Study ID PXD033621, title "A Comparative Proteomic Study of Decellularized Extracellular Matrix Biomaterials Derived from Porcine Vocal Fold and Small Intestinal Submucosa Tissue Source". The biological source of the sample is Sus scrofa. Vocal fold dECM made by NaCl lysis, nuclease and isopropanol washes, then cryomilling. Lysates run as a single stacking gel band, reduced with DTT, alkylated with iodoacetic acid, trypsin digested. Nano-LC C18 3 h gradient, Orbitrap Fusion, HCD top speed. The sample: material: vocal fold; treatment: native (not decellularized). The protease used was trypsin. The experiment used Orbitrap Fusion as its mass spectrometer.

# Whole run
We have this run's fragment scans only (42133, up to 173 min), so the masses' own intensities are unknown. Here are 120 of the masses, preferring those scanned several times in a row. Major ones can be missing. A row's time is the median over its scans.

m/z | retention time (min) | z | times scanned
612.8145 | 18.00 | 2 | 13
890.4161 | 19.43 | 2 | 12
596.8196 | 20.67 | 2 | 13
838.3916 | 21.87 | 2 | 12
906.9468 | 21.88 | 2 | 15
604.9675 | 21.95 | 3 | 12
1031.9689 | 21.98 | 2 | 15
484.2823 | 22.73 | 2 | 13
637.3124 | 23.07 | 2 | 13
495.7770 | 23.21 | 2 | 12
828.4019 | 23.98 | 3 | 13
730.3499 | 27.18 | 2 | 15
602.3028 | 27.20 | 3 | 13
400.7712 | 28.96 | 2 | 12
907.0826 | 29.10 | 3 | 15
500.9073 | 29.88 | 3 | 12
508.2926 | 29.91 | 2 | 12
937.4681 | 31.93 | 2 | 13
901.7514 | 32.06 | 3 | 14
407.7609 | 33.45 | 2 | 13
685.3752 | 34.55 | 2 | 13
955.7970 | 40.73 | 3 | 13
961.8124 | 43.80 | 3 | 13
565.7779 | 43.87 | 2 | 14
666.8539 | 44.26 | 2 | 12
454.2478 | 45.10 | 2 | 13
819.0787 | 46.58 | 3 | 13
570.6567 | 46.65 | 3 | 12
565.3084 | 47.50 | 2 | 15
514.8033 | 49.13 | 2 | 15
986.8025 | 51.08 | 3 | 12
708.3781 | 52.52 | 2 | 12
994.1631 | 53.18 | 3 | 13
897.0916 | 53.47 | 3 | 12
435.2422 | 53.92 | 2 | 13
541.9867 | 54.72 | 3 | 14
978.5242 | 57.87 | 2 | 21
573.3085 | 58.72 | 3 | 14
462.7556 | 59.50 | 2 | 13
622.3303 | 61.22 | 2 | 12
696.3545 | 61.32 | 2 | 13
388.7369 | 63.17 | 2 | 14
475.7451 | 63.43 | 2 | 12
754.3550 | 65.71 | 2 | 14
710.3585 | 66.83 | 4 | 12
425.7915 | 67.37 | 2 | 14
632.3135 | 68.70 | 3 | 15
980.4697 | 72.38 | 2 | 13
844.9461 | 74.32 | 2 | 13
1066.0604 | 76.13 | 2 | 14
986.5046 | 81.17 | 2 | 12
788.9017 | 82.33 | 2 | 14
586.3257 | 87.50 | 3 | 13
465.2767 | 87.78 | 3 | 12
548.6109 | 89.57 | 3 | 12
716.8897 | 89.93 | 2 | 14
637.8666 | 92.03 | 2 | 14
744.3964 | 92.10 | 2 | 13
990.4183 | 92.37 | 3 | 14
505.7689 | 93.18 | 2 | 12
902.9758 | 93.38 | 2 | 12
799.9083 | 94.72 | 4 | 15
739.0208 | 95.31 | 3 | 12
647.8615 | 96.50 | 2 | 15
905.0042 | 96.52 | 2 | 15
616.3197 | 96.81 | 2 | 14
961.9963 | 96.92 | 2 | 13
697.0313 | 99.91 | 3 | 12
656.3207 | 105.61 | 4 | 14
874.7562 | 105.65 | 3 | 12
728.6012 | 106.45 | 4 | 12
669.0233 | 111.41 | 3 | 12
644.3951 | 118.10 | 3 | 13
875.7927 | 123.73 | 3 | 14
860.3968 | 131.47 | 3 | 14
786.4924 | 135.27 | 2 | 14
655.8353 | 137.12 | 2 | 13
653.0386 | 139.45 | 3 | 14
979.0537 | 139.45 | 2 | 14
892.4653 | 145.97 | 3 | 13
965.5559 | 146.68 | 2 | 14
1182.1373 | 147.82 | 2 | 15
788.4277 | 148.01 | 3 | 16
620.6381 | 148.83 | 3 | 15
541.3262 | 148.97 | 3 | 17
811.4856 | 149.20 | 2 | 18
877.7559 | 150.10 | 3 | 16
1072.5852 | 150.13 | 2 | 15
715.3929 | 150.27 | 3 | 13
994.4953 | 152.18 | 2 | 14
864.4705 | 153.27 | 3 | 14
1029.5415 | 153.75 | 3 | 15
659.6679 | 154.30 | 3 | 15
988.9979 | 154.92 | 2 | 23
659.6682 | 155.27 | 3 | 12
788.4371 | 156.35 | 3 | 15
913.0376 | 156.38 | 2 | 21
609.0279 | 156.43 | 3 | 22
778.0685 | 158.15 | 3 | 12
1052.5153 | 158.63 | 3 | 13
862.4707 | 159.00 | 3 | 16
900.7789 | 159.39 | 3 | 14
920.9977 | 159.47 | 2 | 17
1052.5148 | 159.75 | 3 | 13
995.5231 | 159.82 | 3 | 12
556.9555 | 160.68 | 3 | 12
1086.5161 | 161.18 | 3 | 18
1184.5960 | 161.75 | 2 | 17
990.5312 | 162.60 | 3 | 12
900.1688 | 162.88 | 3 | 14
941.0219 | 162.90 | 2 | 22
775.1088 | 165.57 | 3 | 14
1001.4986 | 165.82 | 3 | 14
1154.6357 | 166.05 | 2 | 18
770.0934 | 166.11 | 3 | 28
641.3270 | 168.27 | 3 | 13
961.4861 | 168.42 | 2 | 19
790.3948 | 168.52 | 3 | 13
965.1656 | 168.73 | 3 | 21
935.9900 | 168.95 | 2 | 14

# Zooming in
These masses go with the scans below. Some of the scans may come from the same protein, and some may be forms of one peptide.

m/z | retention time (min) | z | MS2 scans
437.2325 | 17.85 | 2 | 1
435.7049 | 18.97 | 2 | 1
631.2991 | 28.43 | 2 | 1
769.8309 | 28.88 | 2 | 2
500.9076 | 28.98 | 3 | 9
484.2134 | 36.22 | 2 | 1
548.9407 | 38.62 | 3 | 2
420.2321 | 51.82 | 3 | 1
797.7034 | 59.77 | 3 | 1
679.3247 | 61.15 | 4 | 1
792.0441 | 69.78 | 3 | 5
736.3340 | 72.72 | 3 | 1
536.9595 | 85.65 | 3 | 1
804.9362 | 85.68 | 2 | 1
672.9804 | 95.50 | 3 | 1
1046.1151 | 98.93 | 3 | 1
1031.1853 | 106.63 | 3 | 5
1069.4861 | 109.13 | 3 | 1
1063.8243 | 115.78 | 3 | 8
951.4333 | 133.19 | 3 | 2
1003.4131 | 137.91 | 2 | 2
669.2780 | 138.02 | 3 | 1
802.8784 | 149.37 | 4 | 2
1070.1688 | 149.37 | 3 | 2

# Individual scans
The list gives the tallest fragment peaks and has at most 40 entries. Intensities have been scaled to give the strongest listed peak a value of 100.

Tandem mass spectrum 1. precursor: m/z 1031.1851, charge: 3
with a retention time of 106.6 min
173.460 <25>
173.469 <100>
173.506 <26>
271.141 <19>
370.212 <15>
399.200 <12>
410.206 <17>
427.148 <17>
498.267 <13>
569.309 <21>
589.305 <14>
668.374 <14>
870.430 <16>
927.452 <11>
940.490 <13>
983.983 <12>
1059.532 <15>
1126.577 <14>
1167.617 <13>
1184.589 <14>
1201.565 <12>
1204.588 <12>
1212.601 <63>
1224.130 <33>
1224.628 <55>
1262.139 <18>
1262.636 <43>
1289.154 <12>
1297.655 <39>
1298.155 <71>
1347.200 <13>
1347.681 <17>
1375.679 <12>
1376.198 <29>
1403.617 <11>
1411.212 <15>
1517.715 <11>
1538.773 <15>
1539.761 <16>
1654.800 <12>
Annotated peaks:
589.305: y5
940.490: y8 +THI
1167.617: y11 +GGL
1538.773: y15
927.452: y18²⁺ +SID
983.983: y19²⁺ +L
1126.577: y21²⁺ +WV
1212.601: y23²⁺ +GD
1262.139: y24²⁺ +V
1297.655: y25²⁺ +A
1347.200: y26²⁺ +V
1375.679: y27²⁺ +G
1411.212: y28²⁺ +A
271.141: b3 +AAQ
399.200: b5 +AG
498.267: b6 +V
569.309: b7 +A
668.374: b8 +V
1289.154: y25-NH3²⁺
1262.636: y24²⁺ 13C
1298.155: y25²⁺ 13C
Possible sequences:
1) AAQAGVAVGDWVLSIDGENAGGLTHIEAQNK (prob. 90%)

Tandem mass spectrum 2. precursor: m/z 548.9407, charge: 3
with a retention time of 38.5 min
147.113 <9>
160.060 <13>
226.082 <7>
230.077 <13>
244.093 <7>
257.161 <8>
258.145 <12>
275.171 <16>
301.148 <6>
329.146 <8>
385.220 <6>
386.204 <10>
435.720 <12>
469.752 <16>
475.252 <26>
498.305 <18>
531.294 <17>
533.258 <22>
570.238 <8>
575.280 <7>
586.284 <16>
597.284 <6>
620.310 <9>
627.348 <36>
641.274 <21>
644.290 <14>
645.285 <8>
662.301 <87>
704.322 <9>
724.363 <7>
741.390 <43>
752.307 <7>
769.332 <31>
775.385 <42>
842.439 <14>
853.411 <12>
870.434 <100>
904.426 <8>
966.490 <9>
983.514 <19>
Annotated peaks:
147.113: y1 +K
533.258: y4 +EQE
662.301: y5 +E
775.385: y6 +I
904.426: y7 +E
741.390: b6
870.434: b7 +E
435.720: b7²⁺
983.514: b8 +I
258.145: y2-H2O
386.204: y3-H2O
644.290: y5-H2O
724.363: b6-NH3
853.411: b7-NH3
966.490: b8-NH3
842.439: a7
Possible sequences:
1) [+27.9949]-QIRSVEEIEEQEK (prob. 40%)

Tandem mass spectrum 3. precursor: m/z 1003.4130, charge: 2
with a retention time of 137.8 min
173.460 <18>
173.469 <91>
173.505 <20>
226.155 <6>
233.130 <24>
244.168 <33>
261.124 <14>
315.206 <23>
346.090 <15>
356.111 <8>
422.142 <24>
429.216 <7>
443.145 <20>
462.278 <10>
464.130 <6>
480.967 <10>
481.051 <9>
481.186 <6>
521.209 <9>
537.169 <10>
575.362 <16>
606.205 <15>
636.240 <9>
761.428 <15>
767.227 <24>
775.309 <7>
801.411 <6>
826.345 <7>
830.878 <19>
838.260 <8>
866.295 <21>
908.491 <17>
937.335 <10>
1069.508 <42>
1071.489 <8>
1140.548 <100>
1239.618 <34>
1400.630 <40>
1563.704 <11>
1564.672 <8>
Annotated peaks:
244.168: y2 +PK
315.206: y3 +A
462.278: y4 +F
575.362: y5 +L
761.428: y7 +GE
908.491: y8 +F
1069.508: y9 +C[+58.0055]
1140.548: y10 +A
1239.618: y11 +V
1400.630: y12 +C[+58.0055]
1563.704: y13 +Y
830.878: y14²⁺ +P
346.090: b3 +DDD
443.145: b4 +P
606.205: b5 +Y
767.227: b6 +C[+58.0055]
866.295: b7 +V
937.335: b8 +A
226.155: y2-H2O
233.130: PY-CO internal
261.124: PY internal
422.142: PYC[+58.0055] internal
521.209: PYC[+58.0055]V internal
537.169: DPYC[+58.0055] internal
Possible sequences:
1) DDDPYC[+58.0055]VAC[+58.0055]FGELFAPK (prob. 99%)

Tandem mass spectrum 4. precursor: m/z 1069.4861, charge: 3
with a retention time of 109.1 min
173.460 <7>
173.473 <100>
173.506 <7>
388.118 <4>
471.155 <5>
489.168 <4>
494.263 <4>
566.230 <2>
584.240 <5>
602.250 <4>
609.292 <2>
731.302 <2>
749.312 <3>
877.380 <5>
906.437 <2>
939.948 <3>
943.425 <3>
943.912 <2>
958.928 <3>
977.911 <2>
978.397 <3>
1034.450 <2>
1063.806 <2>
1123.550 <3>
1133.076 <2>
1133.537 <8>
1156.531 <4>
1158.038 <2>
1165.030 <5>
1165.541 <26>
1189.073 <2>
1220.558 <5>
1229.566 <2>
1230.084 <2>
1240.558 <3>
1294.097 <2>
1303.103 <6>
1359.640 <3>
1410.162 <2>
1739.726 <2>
Annotated peaks:
494.263: y4
609.292: y5 +N[+0.9840]
1240.558: y10
943.425: y17²⁺
1165.541: y21²⁺
1229.566: y22²⁺ +Q
1303.103: y23²⁺ +F
1359.640: y24²⁺ +L
1410.162: y25²⁺ +T
388.118: b3 +C[+58.0055]PE
489.168: b4 +T
602.250: b5 +L
749.312: b6 +F
877.380: b7 +Q
1133.537: y21-CH4SO²⁺
1156.531: y21-H2O²⁺
1220.558: y22-H2O²⁺
1294.097: y23-H2O²⁺
471.155: b4-H2O
584.240: b5-H2O
731.302: b6-H2O
1063.806: prec-NH3³⁺
Possible sequences:
1) C[+58.0055]PETLFQPSFIGMESAGIHETTYN[+0.9840]SIM[+15.9949]K (prob. 90%)

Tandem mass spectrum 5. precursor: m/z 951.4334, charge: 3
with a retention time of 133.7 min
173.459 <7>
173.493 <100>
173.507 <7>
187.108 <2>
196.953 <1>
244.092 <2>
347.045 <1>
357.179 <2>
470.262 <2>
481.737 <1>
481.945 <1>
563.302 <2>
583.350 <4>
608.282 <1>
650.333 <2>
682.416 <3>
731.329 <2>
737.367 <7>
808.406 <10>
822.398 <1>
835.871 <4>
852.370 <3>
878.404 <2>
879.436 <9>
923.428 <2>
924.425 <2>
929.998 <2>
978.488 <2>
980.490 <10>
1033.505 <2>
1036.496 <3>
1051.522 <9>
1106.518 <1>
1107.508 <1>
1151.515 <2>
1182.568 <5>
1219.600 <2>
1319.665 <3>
Annotated peaks:
563.302: y5
650.333: y6 +S
737.367: y7 +S
808.406: y8 +A
879.436: y9 +A
980.490: y10 +T
1051.522: y11 +A
1182.568: y12 +M
852.370: b6
923.428: b7 +A
1036.496: b8 +L
1151.515: b9 +D
835.871: b13²⁺
481.737: y10-H2O²⁺
1033.505: y11-H2O
924.425: b7 13C
Possible sequences:
1) EK[+58.0055]LC[+58.0055]YVALDFENEMATAASSSSLEK (prob. 70%)

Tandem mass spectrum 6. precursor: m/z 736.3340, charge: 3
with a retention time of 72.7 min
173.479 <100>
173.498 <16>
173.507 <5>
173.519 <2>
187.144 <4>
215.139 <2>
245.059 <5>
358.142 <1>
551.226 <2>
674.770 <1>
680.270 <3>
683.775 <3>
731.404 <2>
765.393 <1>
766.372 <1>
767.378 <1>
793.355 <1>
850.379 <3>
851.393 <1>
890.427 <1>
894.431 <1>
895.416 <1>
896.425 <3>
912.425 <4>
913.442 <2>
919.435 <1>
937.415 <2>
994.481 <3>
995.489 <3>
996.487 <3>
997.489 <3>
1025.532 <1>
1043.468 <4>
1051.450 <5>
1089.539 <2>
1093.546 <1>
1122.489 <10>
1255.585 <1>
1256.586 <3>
Annotated peaks:
551.226: y4
680.270: y5 +E
793.355: y6 +I
850.379: y7 +G
937.415: y8 +S
1051.450: y10 +GG
912.425: b9
1043.468: b10 +M
Possible sequences:
1) TAIHTAAMDMLGGSGIESQC[+58.0055]R (prob. 90%)

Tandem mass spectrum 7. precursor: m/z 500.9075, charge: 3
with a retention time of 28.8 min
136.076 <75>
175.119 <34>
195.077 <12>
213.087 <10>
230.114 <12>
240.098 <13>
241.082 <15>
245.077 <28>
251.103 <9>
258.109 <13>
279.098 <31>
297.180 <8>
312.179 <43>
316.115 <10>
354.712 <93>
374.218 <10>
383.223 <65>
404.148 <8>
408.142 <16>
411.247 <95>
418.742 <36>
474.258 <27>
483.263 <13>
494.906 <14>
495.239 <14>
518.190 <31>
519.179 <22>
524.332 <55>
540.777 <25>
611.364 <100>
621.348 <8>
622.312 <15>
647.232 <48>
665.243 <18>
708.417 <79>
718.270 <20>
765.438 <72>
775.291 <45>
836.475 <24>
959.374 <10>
Annotated peaks:
175.119: y1 +R
312.179: y2 +H
411.247: y3 +V
524.332: y4 +I
611.364: y5 +S
708.417: y6 +P
354.712: y6²⁺
765.438: y7 +G
383.223: y7²⁺
836.475: y8 +A
418.742: y8²⁺
483.263: y9²⁺ +E
540.777: y10²⁺ +D
622.312: y11²⁺ +Y
258.109: b2 +QE
665.243: b5 +YDE
297.180: y5-H2O²⁺
374.218: y7-H2O²⁺
474.258: y9-H2O²⁺
240.098: b2-H2O
241.082: b2-NH3
404.148: b3-NH3
518.190: b4-H2O
647.232: b5-H2O
718.270: b6-H2O
775.291: b7-H2O
959.374: b9-H2O
230.114: a2
494.906: prec-H2O³⁺
245.077: DE internal
251.103: YD-CO internal
279.098: YD internal
316.115: DEA internal
408.142: EYD internal
136.076: immonium Y
495.239: prec-H2O³⁺ 13C
Possible sequences:
1) QEYDEAGPSIVHR (prob. 99%)

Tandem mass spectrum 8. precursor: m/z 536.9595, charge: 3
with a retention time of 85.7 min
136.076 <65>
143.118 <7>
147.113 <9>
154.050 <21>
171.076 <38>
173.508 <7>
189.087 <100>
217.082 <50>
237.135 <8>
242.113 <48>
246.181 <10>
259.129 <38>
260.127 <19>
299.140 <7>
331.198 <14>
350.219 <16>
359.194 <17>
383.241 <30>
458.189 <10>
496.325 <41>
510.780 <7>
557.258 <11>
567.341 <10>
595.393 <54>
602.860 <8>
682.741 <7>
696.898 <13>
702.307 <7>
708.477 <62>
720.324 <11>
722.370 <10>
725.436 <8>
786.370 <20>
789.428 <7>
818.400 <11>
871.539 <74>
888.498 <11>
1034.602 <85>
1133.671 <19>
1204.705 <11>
Annotated peaks:
147.113: y1 +K
246.181: y2 +V
383.241: y3 +H
496.325: y4 +L
595.393: y5 +V
708.477: y6 +L
871.539: y7 +Y
1034.602: y8 +Y
1133.671: y9 +V
567.341: y9²⁺
1204.705: y10 +A
602.860: y10²⁺
696.898: y12²⁺ +ST
217.082: b2 +SE
458.189: b5-H2O
557.258: b6-H2O
720.324: b7-H2O
189.087: a2
237.135: HV internal
350.219: VLH internal
359.194: STAV internal
136.076: immonium Y
Possible sequences:
1) SESTAVYYLVLHVK (prob. 99%)

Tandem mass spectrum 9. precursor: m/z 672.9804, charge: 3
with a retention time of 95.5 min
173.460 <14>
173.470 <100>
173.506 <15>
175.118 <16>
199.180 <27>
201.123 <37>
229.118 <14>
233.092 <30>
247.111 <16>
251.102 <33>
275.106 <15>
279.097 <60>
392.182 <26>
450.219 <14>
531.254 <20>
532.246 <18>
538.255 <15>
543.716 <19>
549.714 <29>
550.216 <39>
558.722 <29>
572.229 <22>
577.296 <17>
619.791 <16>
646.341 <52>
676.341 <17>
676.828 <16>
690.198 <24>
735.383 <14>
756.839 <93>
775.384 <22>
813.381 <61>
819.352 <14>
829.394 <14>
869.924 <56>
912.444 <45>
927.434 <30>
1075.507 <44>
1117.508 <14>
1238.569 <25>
Annotated peaks:
450.219: y4
646.341: y6 +PV
775.384: y7 +E
912.444: y8 +H
1075.507: y9 +Y
538.255: y9²⁺
1238.569: y10 +Y
619.791: y10²⁺
756.839: y12²⁺ +C[+58.0055]L
813.381: y13²⁺ +L
869.924: y14²⁺ +L
927.434: y15²⁺ +D
279.097: b2 +YD
392.182: b3 +L
251.102: a2
201.123: VT internal
229.118: DL internal
247.111: LC[+58.0055]-CO internal
275.106: LC[+58.0055] internal
Possible sequences:
1) YDLLC[+58.0055]LYYHEPVTSDK (prob. 99%)

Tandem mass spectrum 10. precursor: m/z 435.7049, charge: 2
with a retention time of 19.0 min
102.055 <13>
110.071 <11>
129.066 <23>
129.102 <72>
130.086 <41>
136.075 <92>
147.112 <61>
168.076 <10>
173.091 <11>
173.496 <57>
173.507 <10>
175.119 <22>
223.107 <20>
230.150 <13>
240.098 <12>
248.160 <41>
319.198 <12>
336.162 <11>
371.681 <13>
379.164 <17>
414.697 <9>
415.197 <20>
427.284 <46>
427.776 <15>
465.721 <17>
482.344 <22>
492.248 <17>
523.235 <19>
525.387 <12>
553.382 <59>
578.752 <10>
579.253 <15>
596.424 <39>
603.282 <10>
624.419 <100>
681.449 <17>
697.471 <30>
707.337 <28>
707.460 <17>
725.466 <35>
Annotated peaks:
147.112: y1 +K
707.337: y6
379.164: b3 +YSQ
492.248: b4 +I
129.102: y1-H2O
130.086: y1-NH3
603.282: y5-NH3
223.107: a2
136.075: immonium Y
Possible sequences:
1) YSQIC[+58.0055]AK (prob. 99%)

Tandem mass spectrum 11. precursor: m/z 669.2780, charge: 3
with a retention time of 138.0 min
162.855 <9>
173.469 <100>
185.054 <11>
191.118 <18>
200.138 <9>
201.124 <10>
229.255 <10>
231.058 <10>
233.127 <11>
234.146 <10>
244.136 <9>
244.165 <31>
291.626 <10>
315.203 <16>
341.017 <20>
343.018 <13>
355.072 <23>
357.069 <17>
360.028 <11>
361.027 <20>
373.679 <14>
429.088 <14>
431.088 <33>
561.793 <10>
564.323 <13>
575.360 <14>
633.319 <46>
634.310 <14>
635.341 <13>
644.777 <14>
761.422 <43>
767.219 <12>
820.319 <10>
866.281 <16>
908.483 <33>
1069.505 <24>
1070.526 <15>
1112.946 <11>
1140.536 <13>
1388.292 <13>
The same neutral mass as scan 3, in a different charge state and at about the same time. Shared peaks include scan 3's b7, y2, y3, y5, y7, y8, y9 and y10.
Annotated peaks:
244.165: y2 +PK
315.203: y3 +A
575.360: y5 +LF
761.422: y7 +GE
908.483: y8 +F
1069.505: y9 +C[+58.0055]
1140.536: y10 +A
231.058: b2 +DD
767.219: b6
866.281: b7 +V
Possible sequences:
1) DDDPYC[+58.0055]VAC[+58.0055]FGELFAPK (prob. 99%)

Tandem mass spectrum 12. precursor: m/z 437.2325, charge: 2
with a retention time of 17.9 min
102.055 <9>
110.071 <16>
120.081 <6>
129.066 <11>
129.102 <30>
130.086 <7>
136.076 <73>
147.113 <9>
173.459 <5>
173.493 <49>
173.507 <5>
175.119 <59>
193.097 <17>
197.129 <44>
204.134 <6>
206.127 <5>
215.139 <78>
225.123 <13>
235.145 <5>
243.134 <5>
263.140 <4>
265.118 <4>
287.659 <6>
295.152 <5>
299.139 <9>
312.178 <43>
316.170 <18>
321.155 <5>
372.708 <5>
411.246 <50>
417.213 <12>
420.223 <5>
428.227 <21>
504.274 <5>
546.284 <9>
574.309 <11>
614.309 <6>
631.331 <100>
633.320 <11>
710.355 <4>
Annotated peaks:
175.119: y1 +R
312.178: y2 +H
411.246: y3 +V
574.309: y4 +Y
287.659: y4²⁺
631.331: y5 +G
316.170: y5²⁺
372.708: y6²⁺ +I
243.134: b2 +EI
295.152: y2-NH3
614.309: y5-NH3
225.123: b2-H2O
102.055: a1
215.139: a2
428.227: prec-H2O²⁺
235.145: YV-CO internal
263.140: YV internal
110.071: immonium H
136.076: immonium Y
Possible sequences:
1) EIGYVHR (prob. 99%)

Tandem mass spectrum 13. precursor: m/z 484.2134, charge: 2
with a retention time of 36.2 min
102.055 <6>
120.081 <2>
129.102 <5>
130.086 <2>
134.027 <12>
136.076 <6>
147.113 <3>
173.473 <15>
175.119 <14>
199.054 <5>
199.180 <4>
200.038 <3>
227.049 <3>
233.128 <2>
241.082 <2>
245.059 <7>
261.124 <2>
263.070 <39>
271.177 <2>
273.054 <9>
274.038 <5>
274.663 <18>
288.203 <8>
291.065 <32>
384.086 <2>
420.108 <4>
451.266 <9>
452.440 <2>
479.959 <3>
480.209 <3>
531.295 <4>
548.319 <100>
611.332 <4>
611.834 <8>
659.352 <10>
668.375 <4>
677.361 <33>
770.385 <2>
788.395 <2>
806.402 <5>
Annotated peaks:
175.119: y1 +R
288.203: y2 +L
451.266: y3 +Y
548.319: y4 +P
274.663: y4²⁺
677.361: y5 +E
806.402: y6 +E
291.065: b2 +C[+58.0055]E
420.108: b3 +E
271.177: y2-NH3
531.295: y4-NH3
659.352: y5-H2O
788.395: y6-H2O
273.054: b2-H2O
134.027: a1
263.070: a2
233.128: PY-CO internal
261.124: PY internal
102.055: immonium E
136.076: immonium Y
Possible sequences:
1) C[+58.0055]EEPYLR (prob. 99%)

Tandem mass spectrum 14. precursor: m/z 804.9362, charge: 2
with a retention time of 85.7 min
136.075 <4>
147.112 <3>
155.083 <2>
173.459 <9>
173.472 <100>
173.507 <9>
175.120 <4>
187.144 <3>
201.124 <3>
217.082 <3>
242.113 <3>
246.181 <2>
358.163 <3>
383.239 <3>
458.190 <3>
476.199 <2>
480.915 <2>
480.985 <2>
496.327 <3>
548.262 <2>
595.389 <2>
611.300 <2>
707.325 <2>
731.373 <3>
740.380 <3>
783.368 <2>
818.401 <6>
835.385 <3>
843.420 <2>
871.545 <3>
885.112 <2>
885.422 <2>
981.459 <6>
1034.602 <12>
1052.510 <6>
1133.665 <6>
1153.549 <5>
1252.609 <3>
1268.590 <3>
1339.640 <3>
The same neutral mass as scan 8, at another charge and at about the same time. The peaks in common include that scan's y1, y2, y3, y4, y5, y7, y8 and y9.
Annotated peaks:
147.112: y1 +K
246.181: y2 +V
383.239: y3 +H
496.327: y4 +L
595.389: y5 +V
871.545: y7 +YL
1034.602: y8 +Y
1133.665: y9 +V
217.082: b2 +SE
476.199: b5 +STA
458.190: b5-H2O
136.075: immonium Y
Possible sequences:
1) SESTAVYYLVLHVK (prob. 99%)

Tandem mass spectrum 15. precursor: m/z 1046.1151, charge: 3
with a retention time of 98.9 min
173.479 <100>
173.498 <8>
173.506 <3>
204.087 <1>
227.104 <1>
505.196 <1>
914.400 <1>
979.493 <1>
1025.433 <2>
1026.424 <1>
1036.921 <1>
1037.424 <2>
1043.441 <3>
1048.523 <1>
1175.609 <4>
Annotated peaks: no assignments
Possible sequences: unassigned

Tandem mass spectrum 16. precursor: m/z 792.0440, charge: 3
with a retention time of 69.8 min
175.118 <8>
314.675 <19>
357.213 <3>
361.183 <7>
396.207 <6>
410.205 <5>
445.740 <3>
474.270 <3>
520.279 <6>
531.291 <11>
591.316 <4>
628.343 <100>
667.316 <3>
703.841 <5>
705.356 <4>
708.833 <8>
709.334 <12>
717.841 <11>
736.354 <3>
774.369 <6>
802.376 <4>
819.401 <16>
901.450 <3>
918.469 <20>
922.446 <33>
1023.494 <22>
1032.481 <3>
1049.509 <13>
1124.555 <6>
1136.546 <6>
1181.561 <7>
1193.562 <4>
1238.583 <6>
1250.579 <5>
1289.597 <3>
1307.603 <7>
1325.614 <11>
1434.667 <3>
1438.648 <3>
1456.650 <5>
Annotated peaks:
175.118: y1 +R
361.183: y3 +AD
474.270: y4 +I
531.291: y5 +G
628.343: y6 +P
314.675: y6²⁺
396.207: y7²⁺ +Y
922.446: y8 +M
1023.494: y9 +T
1124.555: y10 +T
1181.561: y11 +G
1238.583: y12 +G
1325.614: y13 +S
1456.650: y14 +M
357.213: b3 +KDL
520.279: b4 +Y
591.316: b5 +A
705.356: b6 +N
819.401: b7 +N
410.205: b7²⁺
918.469: b8 +V
1049.509: b9 +M
1136.546: b10 +S
1193.562: b11 +G
1250.579: b12 +G
774.369: y7-NH3
1307.603: y13-H2O
1438.648: y14-H2O
802.376: b7-NH3
901.450: b8-NH3
1032.481: b9-NH3
667.316: b13-H2O²⁺
1434.667: b14-H2O
717.841: b14-H2O²⁺
Possible sequences:
1) KDLYANNVMSGGTTMYPGIADR (prob. 99%)

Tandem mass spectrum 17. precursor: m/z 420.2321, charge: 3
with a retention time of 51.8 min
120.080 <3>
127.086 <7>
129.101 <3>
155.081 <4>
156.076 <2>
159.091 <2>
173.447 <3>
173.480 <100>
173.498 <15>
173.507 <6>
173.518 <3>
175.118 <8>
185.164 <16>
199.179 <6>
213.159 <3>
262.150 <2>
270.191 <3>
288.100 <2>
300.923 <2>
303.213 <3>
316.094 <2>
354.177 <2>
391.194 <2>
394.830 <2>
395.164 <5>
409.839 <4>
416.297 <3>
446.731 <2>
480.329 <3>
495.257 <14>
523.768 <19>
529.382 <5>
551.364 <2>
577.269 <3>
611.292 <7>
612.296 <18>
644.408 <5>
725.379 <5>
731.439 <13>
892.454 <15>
Annotated peaks:
175.118: y1 +R
303.213: y2 +K
416.297: y3 +L
529.382: y4 +I
644.408: y5 +D
731.439: y6 +S
892.454: y7 +C[+58.0055]
446.731: y7²⁺
495.257: y8²⁺ +P
523.768: y9²⁺ +G
213.159: b2 +VL
185.164: a2
316.094: GPC[+58.0055] internal
Possible sequences:
1) VLGPC[+58.0055]SDILKR (prob. 99%)

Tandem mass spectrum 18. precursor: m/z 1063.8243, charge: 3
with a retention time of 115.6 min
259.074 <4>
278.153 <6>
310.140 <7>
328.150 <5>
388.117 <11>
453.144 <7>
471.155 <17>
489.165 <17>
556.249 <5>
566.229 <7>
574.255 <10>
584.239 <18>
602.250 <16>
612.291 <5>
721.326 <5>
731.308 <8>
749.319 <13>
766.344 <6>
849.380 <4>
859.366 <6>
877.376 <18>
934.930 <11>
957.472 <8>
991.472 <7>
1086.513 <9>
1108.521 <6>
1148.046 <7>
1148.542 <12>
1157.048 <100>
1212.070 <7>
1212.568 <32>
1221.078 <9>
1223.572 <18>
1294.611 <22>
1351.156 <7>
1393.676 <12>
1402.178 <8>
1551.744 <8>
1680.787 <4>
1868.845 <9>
Relative to scan 4, the neutral mass is about 16.99 Da lighter. Recurring here: scan 4's b3, b4, b5, b6 and b7. Shifted by that mass, divided by the ion's charge: that scan's y10 to 1223.572, y17²⁺ to 934.930, y21²⁺ to 1157.048, y22²⁺ to 1221.078, y23²⁺ to 1294.611.
Annotated peaks:
278.153: y2 +MK
957.472: y8
1086.513: y9 +E
1223.572: y10 +H
612.291: y10²⁺
1393.676: y12 +GI
1551.744: y14 +SA
1680.787: y15 +E
1868.845: y17 +GM
934.930: y17²⁺
991.472: y18²⁺ +I
1108.521: y20²⁺ +SF
1157.048: y21²⁺ +P
1221.078: y22²⁺ +Q
1294.611: y23²⁺ +F
1351.156: y24²⁺ +L
259.074: b2 +C[+58.0055]P
388.117: b3 +E
489.165: b4 +T
602.250: b5 +L
749.319: b6 +F
877.376: b7 +Q
1148.046: y21-H2O²⁺
1148.542: y21-NH3²⁺
1212.070: y22-H2O²⁺
1212.568: y22-NH3²⁺
471.155: b4-H2O
584.239: b5-H2O
731.308: b6-H2O
859.366: b7-H2O
574.255: a5
721.326: a6
849.380: a7
310.140: PET-H2O internal
328.150: PET internal
Possible sequences:
1) C[+58.0055]PETLFQPSFIGMESAGIHETTYNSIMK (prob. 99%)

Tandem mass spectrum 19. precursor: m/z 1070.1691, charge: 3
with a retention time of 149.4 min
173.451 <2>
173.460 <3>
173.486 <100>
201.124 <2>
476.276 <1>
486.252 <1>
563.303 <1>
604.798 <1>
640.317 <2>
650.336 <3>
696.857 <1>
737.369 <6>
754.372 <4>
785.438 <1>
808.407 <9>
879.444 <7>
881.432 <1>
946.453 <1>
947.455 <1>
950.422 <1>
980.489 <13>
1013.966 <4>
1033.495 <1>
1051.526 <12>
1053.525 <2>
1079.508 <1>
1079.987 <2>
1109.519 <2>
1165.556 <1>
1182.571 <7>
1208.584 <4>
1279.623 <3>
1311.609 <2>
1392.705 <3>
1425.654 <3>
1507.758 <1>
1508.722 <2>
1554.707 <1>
Annotated peaks:
476.276: y4
563.303: y5 +S
650.336: y6 +S
737.369: y7 +S
808.407: y8 +A
879.444: y9 +A
980.489: y10 +T
1051.526: y11 +A
1182.571: y12 +M
1311.609: y13 +E
1425.654: y14 +N
1554.707: y15 +E
486.252: b4
785.438: b6 +K[+58.0055]L
946.453: b7 +C[+58.0055]
1109.519: b8 +Y
1208.584: b9 +V
604.798: b9²⁺
1279.623: b10 +A
640.317: b10²⁺
1392.705: b11 +L
696.857: b11²⁺
754.372: b12²⁺ +D
1013.966: b16²⁺
201.124: a2
947.455: b7 13C
Possible sequences:
1) DIKEK[+58.0055]LC[+58.0055]YVALDFENEMATAASSSSLEK (prob. 60%)
2) DIK[+58.0055]EKLC[+58.0055]YVALDFENEMATAASSSSLEK (prob. 10%)
The site of the modification is ambiguous.

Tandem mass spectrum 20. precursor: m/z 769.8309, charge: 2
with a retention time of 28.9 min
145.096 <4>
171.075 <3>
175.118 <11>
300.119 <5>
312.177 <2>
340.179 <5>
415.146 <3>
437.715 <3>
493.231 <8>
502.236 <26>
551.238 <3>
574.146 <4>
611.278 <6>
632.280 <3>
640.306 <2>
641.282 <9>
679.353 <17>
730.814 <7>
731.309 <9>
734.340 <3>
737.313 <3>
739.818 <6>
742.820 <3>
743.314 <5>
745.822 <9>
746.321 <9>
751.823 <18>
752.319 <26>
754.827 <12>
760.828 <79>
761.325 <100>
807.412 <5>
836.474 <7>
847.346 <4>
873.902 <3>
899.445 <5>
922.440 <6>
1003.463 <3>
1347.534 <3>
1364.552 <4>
Annotated peaks: no assignments
Possible sequences: unknown

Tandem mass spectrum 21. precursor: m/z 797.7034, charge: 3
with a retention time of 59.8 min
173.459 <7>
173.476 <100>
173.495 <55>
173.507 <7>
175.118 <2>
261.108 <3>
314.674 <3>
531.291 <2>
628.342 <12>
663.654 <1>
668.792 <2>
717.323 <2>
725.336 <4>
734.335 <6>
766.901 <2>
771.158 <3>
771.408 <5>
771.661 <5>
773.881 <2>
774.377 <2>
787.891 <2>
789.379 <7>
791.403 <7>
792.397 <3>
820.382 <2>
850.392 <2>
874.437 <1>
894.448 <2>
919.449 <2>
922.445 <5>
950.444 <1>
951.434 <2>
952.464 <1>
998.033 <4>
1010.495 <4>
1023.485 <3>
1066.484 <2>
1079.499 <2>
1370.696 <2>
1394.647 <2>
Annotated peaks:
175.118: y1 +R
531.291: y5
628.342: y6 +P
314.674: y6²⁺
791.403: y7 +Y
922.445: y8 +M
1023.485: y9 +T
820.382: b7
919.449: b8 +V
1066.484: b9 +M[+15.9949]
774.377: y7-NH3
Possible sequences:
1) KDLYANN[+0.9840]VM[+15.9949]SGGTTMYPGIADR (prob. 45%)
2) KDLYAN[+0.9840]NVM[+15.9949]SGGTTMYPGIADR (prob. 35%)
The site of the modification is ambiguous.

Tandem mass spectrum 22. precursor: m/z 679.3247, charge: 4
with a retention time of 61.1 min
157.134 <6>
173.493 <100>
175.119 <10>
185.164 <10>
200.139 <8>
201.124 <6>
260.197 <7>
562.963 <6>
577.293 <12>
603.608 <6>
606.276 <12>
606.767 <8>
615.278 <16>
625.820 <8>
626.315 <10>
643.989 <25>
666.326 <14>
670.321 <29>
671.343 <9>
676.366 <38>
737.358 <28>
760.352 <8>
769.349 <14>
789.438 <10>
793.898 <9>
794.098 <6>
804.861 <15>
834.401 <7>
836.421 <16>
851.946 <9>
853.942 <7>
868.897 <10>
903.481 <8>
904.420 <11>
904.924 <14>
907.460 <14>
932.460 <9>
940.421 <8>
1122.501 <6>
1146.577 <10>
Annotated peaks:
175.119: y1 +R
666.326: y5
737.358: y6 +A
836.421: y7 +V
907.460: y8 +A
201.124: b2 +TV
606.276: b10²⁺
769.349: b13²⁺ +PTQ
804.861: b14²⁺ +A
868.897: b15²⁺ +Q
904.420: b16²⁺ +A
760.352: b13-H2O²⁺
904.924: b16²⁺ 13C
Possible sequences:
1) TVHQNSVFHC[+58.0055]PTQAQAAVAQSFER (prob. 90%)

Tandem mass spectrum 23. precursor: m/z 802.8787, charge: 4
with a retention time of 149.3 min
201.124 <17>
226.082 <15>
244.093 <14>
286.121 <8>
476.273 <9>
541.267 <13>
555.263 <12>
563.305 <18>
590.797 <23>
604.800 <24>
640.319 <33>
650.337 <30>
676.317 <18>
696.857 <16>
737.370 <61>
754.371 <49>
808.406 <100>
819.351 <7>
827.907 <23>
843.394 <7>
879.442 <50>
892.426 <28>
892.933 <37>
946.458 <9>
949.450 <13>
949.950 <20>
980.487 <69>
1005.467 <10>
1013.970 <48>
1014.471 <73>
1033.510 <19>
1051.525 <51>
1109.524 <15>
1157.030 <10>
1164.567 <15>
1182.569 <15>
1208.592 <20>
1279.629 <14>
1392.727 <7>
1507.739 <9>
Annotated peaks:
476.273: y4
563.305: y5 +S
650.337: y6 +S
737.370: y7 +S
808.406: y8 +A
879.442: y9 +A
980.487: y10 +T
1051.525: y11 +A
1182.569: y12 +M
946.458: b7
1109.524: b8 +Y
555.263: b8²⁺
1208.592: b9 +V
604.800: b9²⁺
1279.629: b10 +A
640.319: b10²⁺
696.857: b11²⁺ +L
1507.739: b12 +D
754.371: b12²⁺
827.907: b13²⁺ +F
892.426: b14²⁺ +E
949.450: b15²⁺ +N
1013.970: b16²⁺ +E
676.317: b16³⁺
1033.510: y11-H2O
1164.567: y12-H2O
1005.467: b16-NH3²⁺
1157.030: b19-NH3²⁺
201.124: a2
226.082: EN-H2O internal
244.093: EN internal
892.933: b14²⁺ 13C
949.950: b15²⁺ 13C
1014.471: b16²⁺ 13C
Possible sequences:
1) DIK[+58.0055]EKLC[+58.0055]YVALDFENEMATAASSSSLEK (prob. 35%)
2) DIKEK[+58.0055]LC[+58.0055]YVALDFENEMATAASSSSLEK (prob. 35%)
The site of the modification is ambiguous.

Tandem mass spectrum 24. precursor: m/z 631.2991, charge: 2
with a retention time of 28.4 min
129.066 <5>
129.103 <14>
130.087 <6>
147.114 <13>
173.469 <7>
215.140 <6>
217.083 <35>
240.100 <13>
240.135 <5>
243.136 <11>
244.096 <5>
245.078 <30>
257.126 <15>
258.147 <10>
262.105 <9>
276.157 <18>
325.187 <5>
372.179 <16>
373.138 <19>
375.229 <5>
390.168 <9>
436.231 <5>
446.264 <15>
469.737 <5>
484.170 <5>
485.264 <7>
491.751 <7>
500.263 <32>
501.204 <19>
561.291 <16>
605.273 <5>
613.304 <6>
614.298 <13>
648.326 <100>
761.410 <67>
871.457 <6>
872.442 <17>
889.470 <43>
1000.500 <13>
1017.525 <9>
Annotated peaks:
147.114: y1 +K
276.157: y2 +E
375.229: y3 +V
446.264: y4 +A
561.291: y5 +D
648.326: y6 +S
761.410: y7 +I
889.470: y8 +Q
1017.525: y9 +Q
245.078: b2 +DE
373.138: b3 +Q
129.103: y1-H2O
130.087: y1-NH3
258.147: y2-H2O
871.457: y8-H2O
872.442: y8-NH3
436.231: y8-H2O²⁺
1000.500: y9-NH3
500.263: y9-H2O²⁺
484.170: b4-NH3
217.083: a2
257.126: QQ internal
Possible sequences:
1) DEQQISDAVEK (prob. 99%)

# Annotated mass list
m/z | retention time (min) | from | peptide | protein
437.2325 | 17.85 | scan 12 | EIGYVHR | Histidine-rich glycoprotein (A0A8D1ISJ5)
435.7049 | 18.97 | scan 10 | YSQIC[+58.0055]AK | ATP synthase F1 subunit epsilon (A0A8D0X6E8)
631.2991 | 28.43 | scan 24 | DEQQISDAVEK | Hydroxysteroid dehydrogenase-like protein 2 (A0A8D0ZBJ9)
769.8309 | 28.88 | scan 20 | unassigned | -
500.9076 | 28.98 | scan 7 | QEYDEAGPSIVHR | ACTA1
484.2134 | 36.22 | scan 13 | C[+58.0055]EEPYLR | FBLN5
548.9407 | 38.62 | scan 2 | [+27.9949]-QIRSVEEIEEQEK (only a guess) | -
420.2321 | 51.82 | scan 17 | VLGPC[+58.0055]SDILKR | PRKAR1A
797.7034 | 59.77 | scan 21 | KDLYANN[+0.9840]VM[+15.9949]SGGTTMYPGIADR (site uncertain) | ACTA1
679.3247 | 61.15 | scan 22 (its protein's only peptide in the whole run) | TVHQNSVFHC[+58.0055]PTQAQAAVAQSFER | KYAT1 (rests on one peptide)
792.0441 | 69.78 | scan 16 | KDLYANNVMSGGTTMYPGIADR | ACTA1
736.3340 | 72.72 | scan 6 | TAIHTAAMDMLGGSGIESQC[+58.0055]R | Hydroxysteroid dehydrogenase-like protein 2 (A0A8D0ZBJ9)
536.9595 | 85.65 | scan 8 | SESTAVYYLVLHVK | Histidine-rich glycoprotein (A0A8D1ISJ5)
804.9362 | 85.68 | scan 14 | SESTAVYYLVLHVK | Histidine-rich glycoprotein (A0A8D1ISJ5)
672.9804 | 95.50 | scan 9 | YDLLC[+58.0055]LYYHEPVTSDK | Calsequestrin (A0A8D0UHZ0)
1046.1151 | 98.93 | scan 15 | unassigned | -
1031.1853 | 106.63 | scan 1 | AAQAGVAVGDWVLSIDGENAGGLTHIEAQNK | PDLIM7
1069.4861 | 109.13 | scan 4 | C[+58.0055]PETLFQPSFIGMESAGIHETTYN[+0.9840]SIM[+15.9949]K | ACTA1
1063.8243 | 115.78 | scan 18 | C[+58.0055]PETLFQPSFIGMESAGIHETTYNSIMK | ACTA1
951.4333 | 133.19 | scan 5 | EK[+58.0055]LC[+58.0055]YVALDFENEMATAASSSSLEK (uncertain) | ACTA1, if the peptide is right
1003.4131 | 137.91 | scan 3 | DDDPYC[+58.0055]VAC[+58.0055]FGELFAPK | FHL3
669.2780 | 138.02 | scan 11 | DDDPYC[+58.0055]VAC[+58.0055]FGELFAPK | FHL3
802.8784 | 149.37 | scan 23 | DIK[+58.0055]EKLC[+58.0055]YVALDFENEMATAASSSSLEK (only a guess) | ACTA1, if the peptide is right
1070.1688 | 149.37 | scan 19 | DIKEK[+58.0055]LC[+58.0055]YVALDFENEMATAASSSSLEK (uncertain) | ACTA1, if the peptide is right

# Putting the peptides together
- Scans 4, 7, 16, 18 and 21: 3 peptides of Actin, alpha skeletal muscle (ACTA1, P68137). These scans cover residues 259-286, 293-314 and 362-374 of its 377 residues. Scans 5, 19 and 23 may belong here too.
- Scans 6 and 24: 2 peptides of Hydroxysteroid dehydrogenase-like protein 2 (A0A8D0ZBJ9). These scans cover residues 104-114 and 226-246 of its 445 residues.
- Scans 8, 12 and 14: 2 peptides of Histidine-rich glycoprotein (A0A8D1ISJ5). These scans cover residues 64-77 and 491-497 of its 561 residues.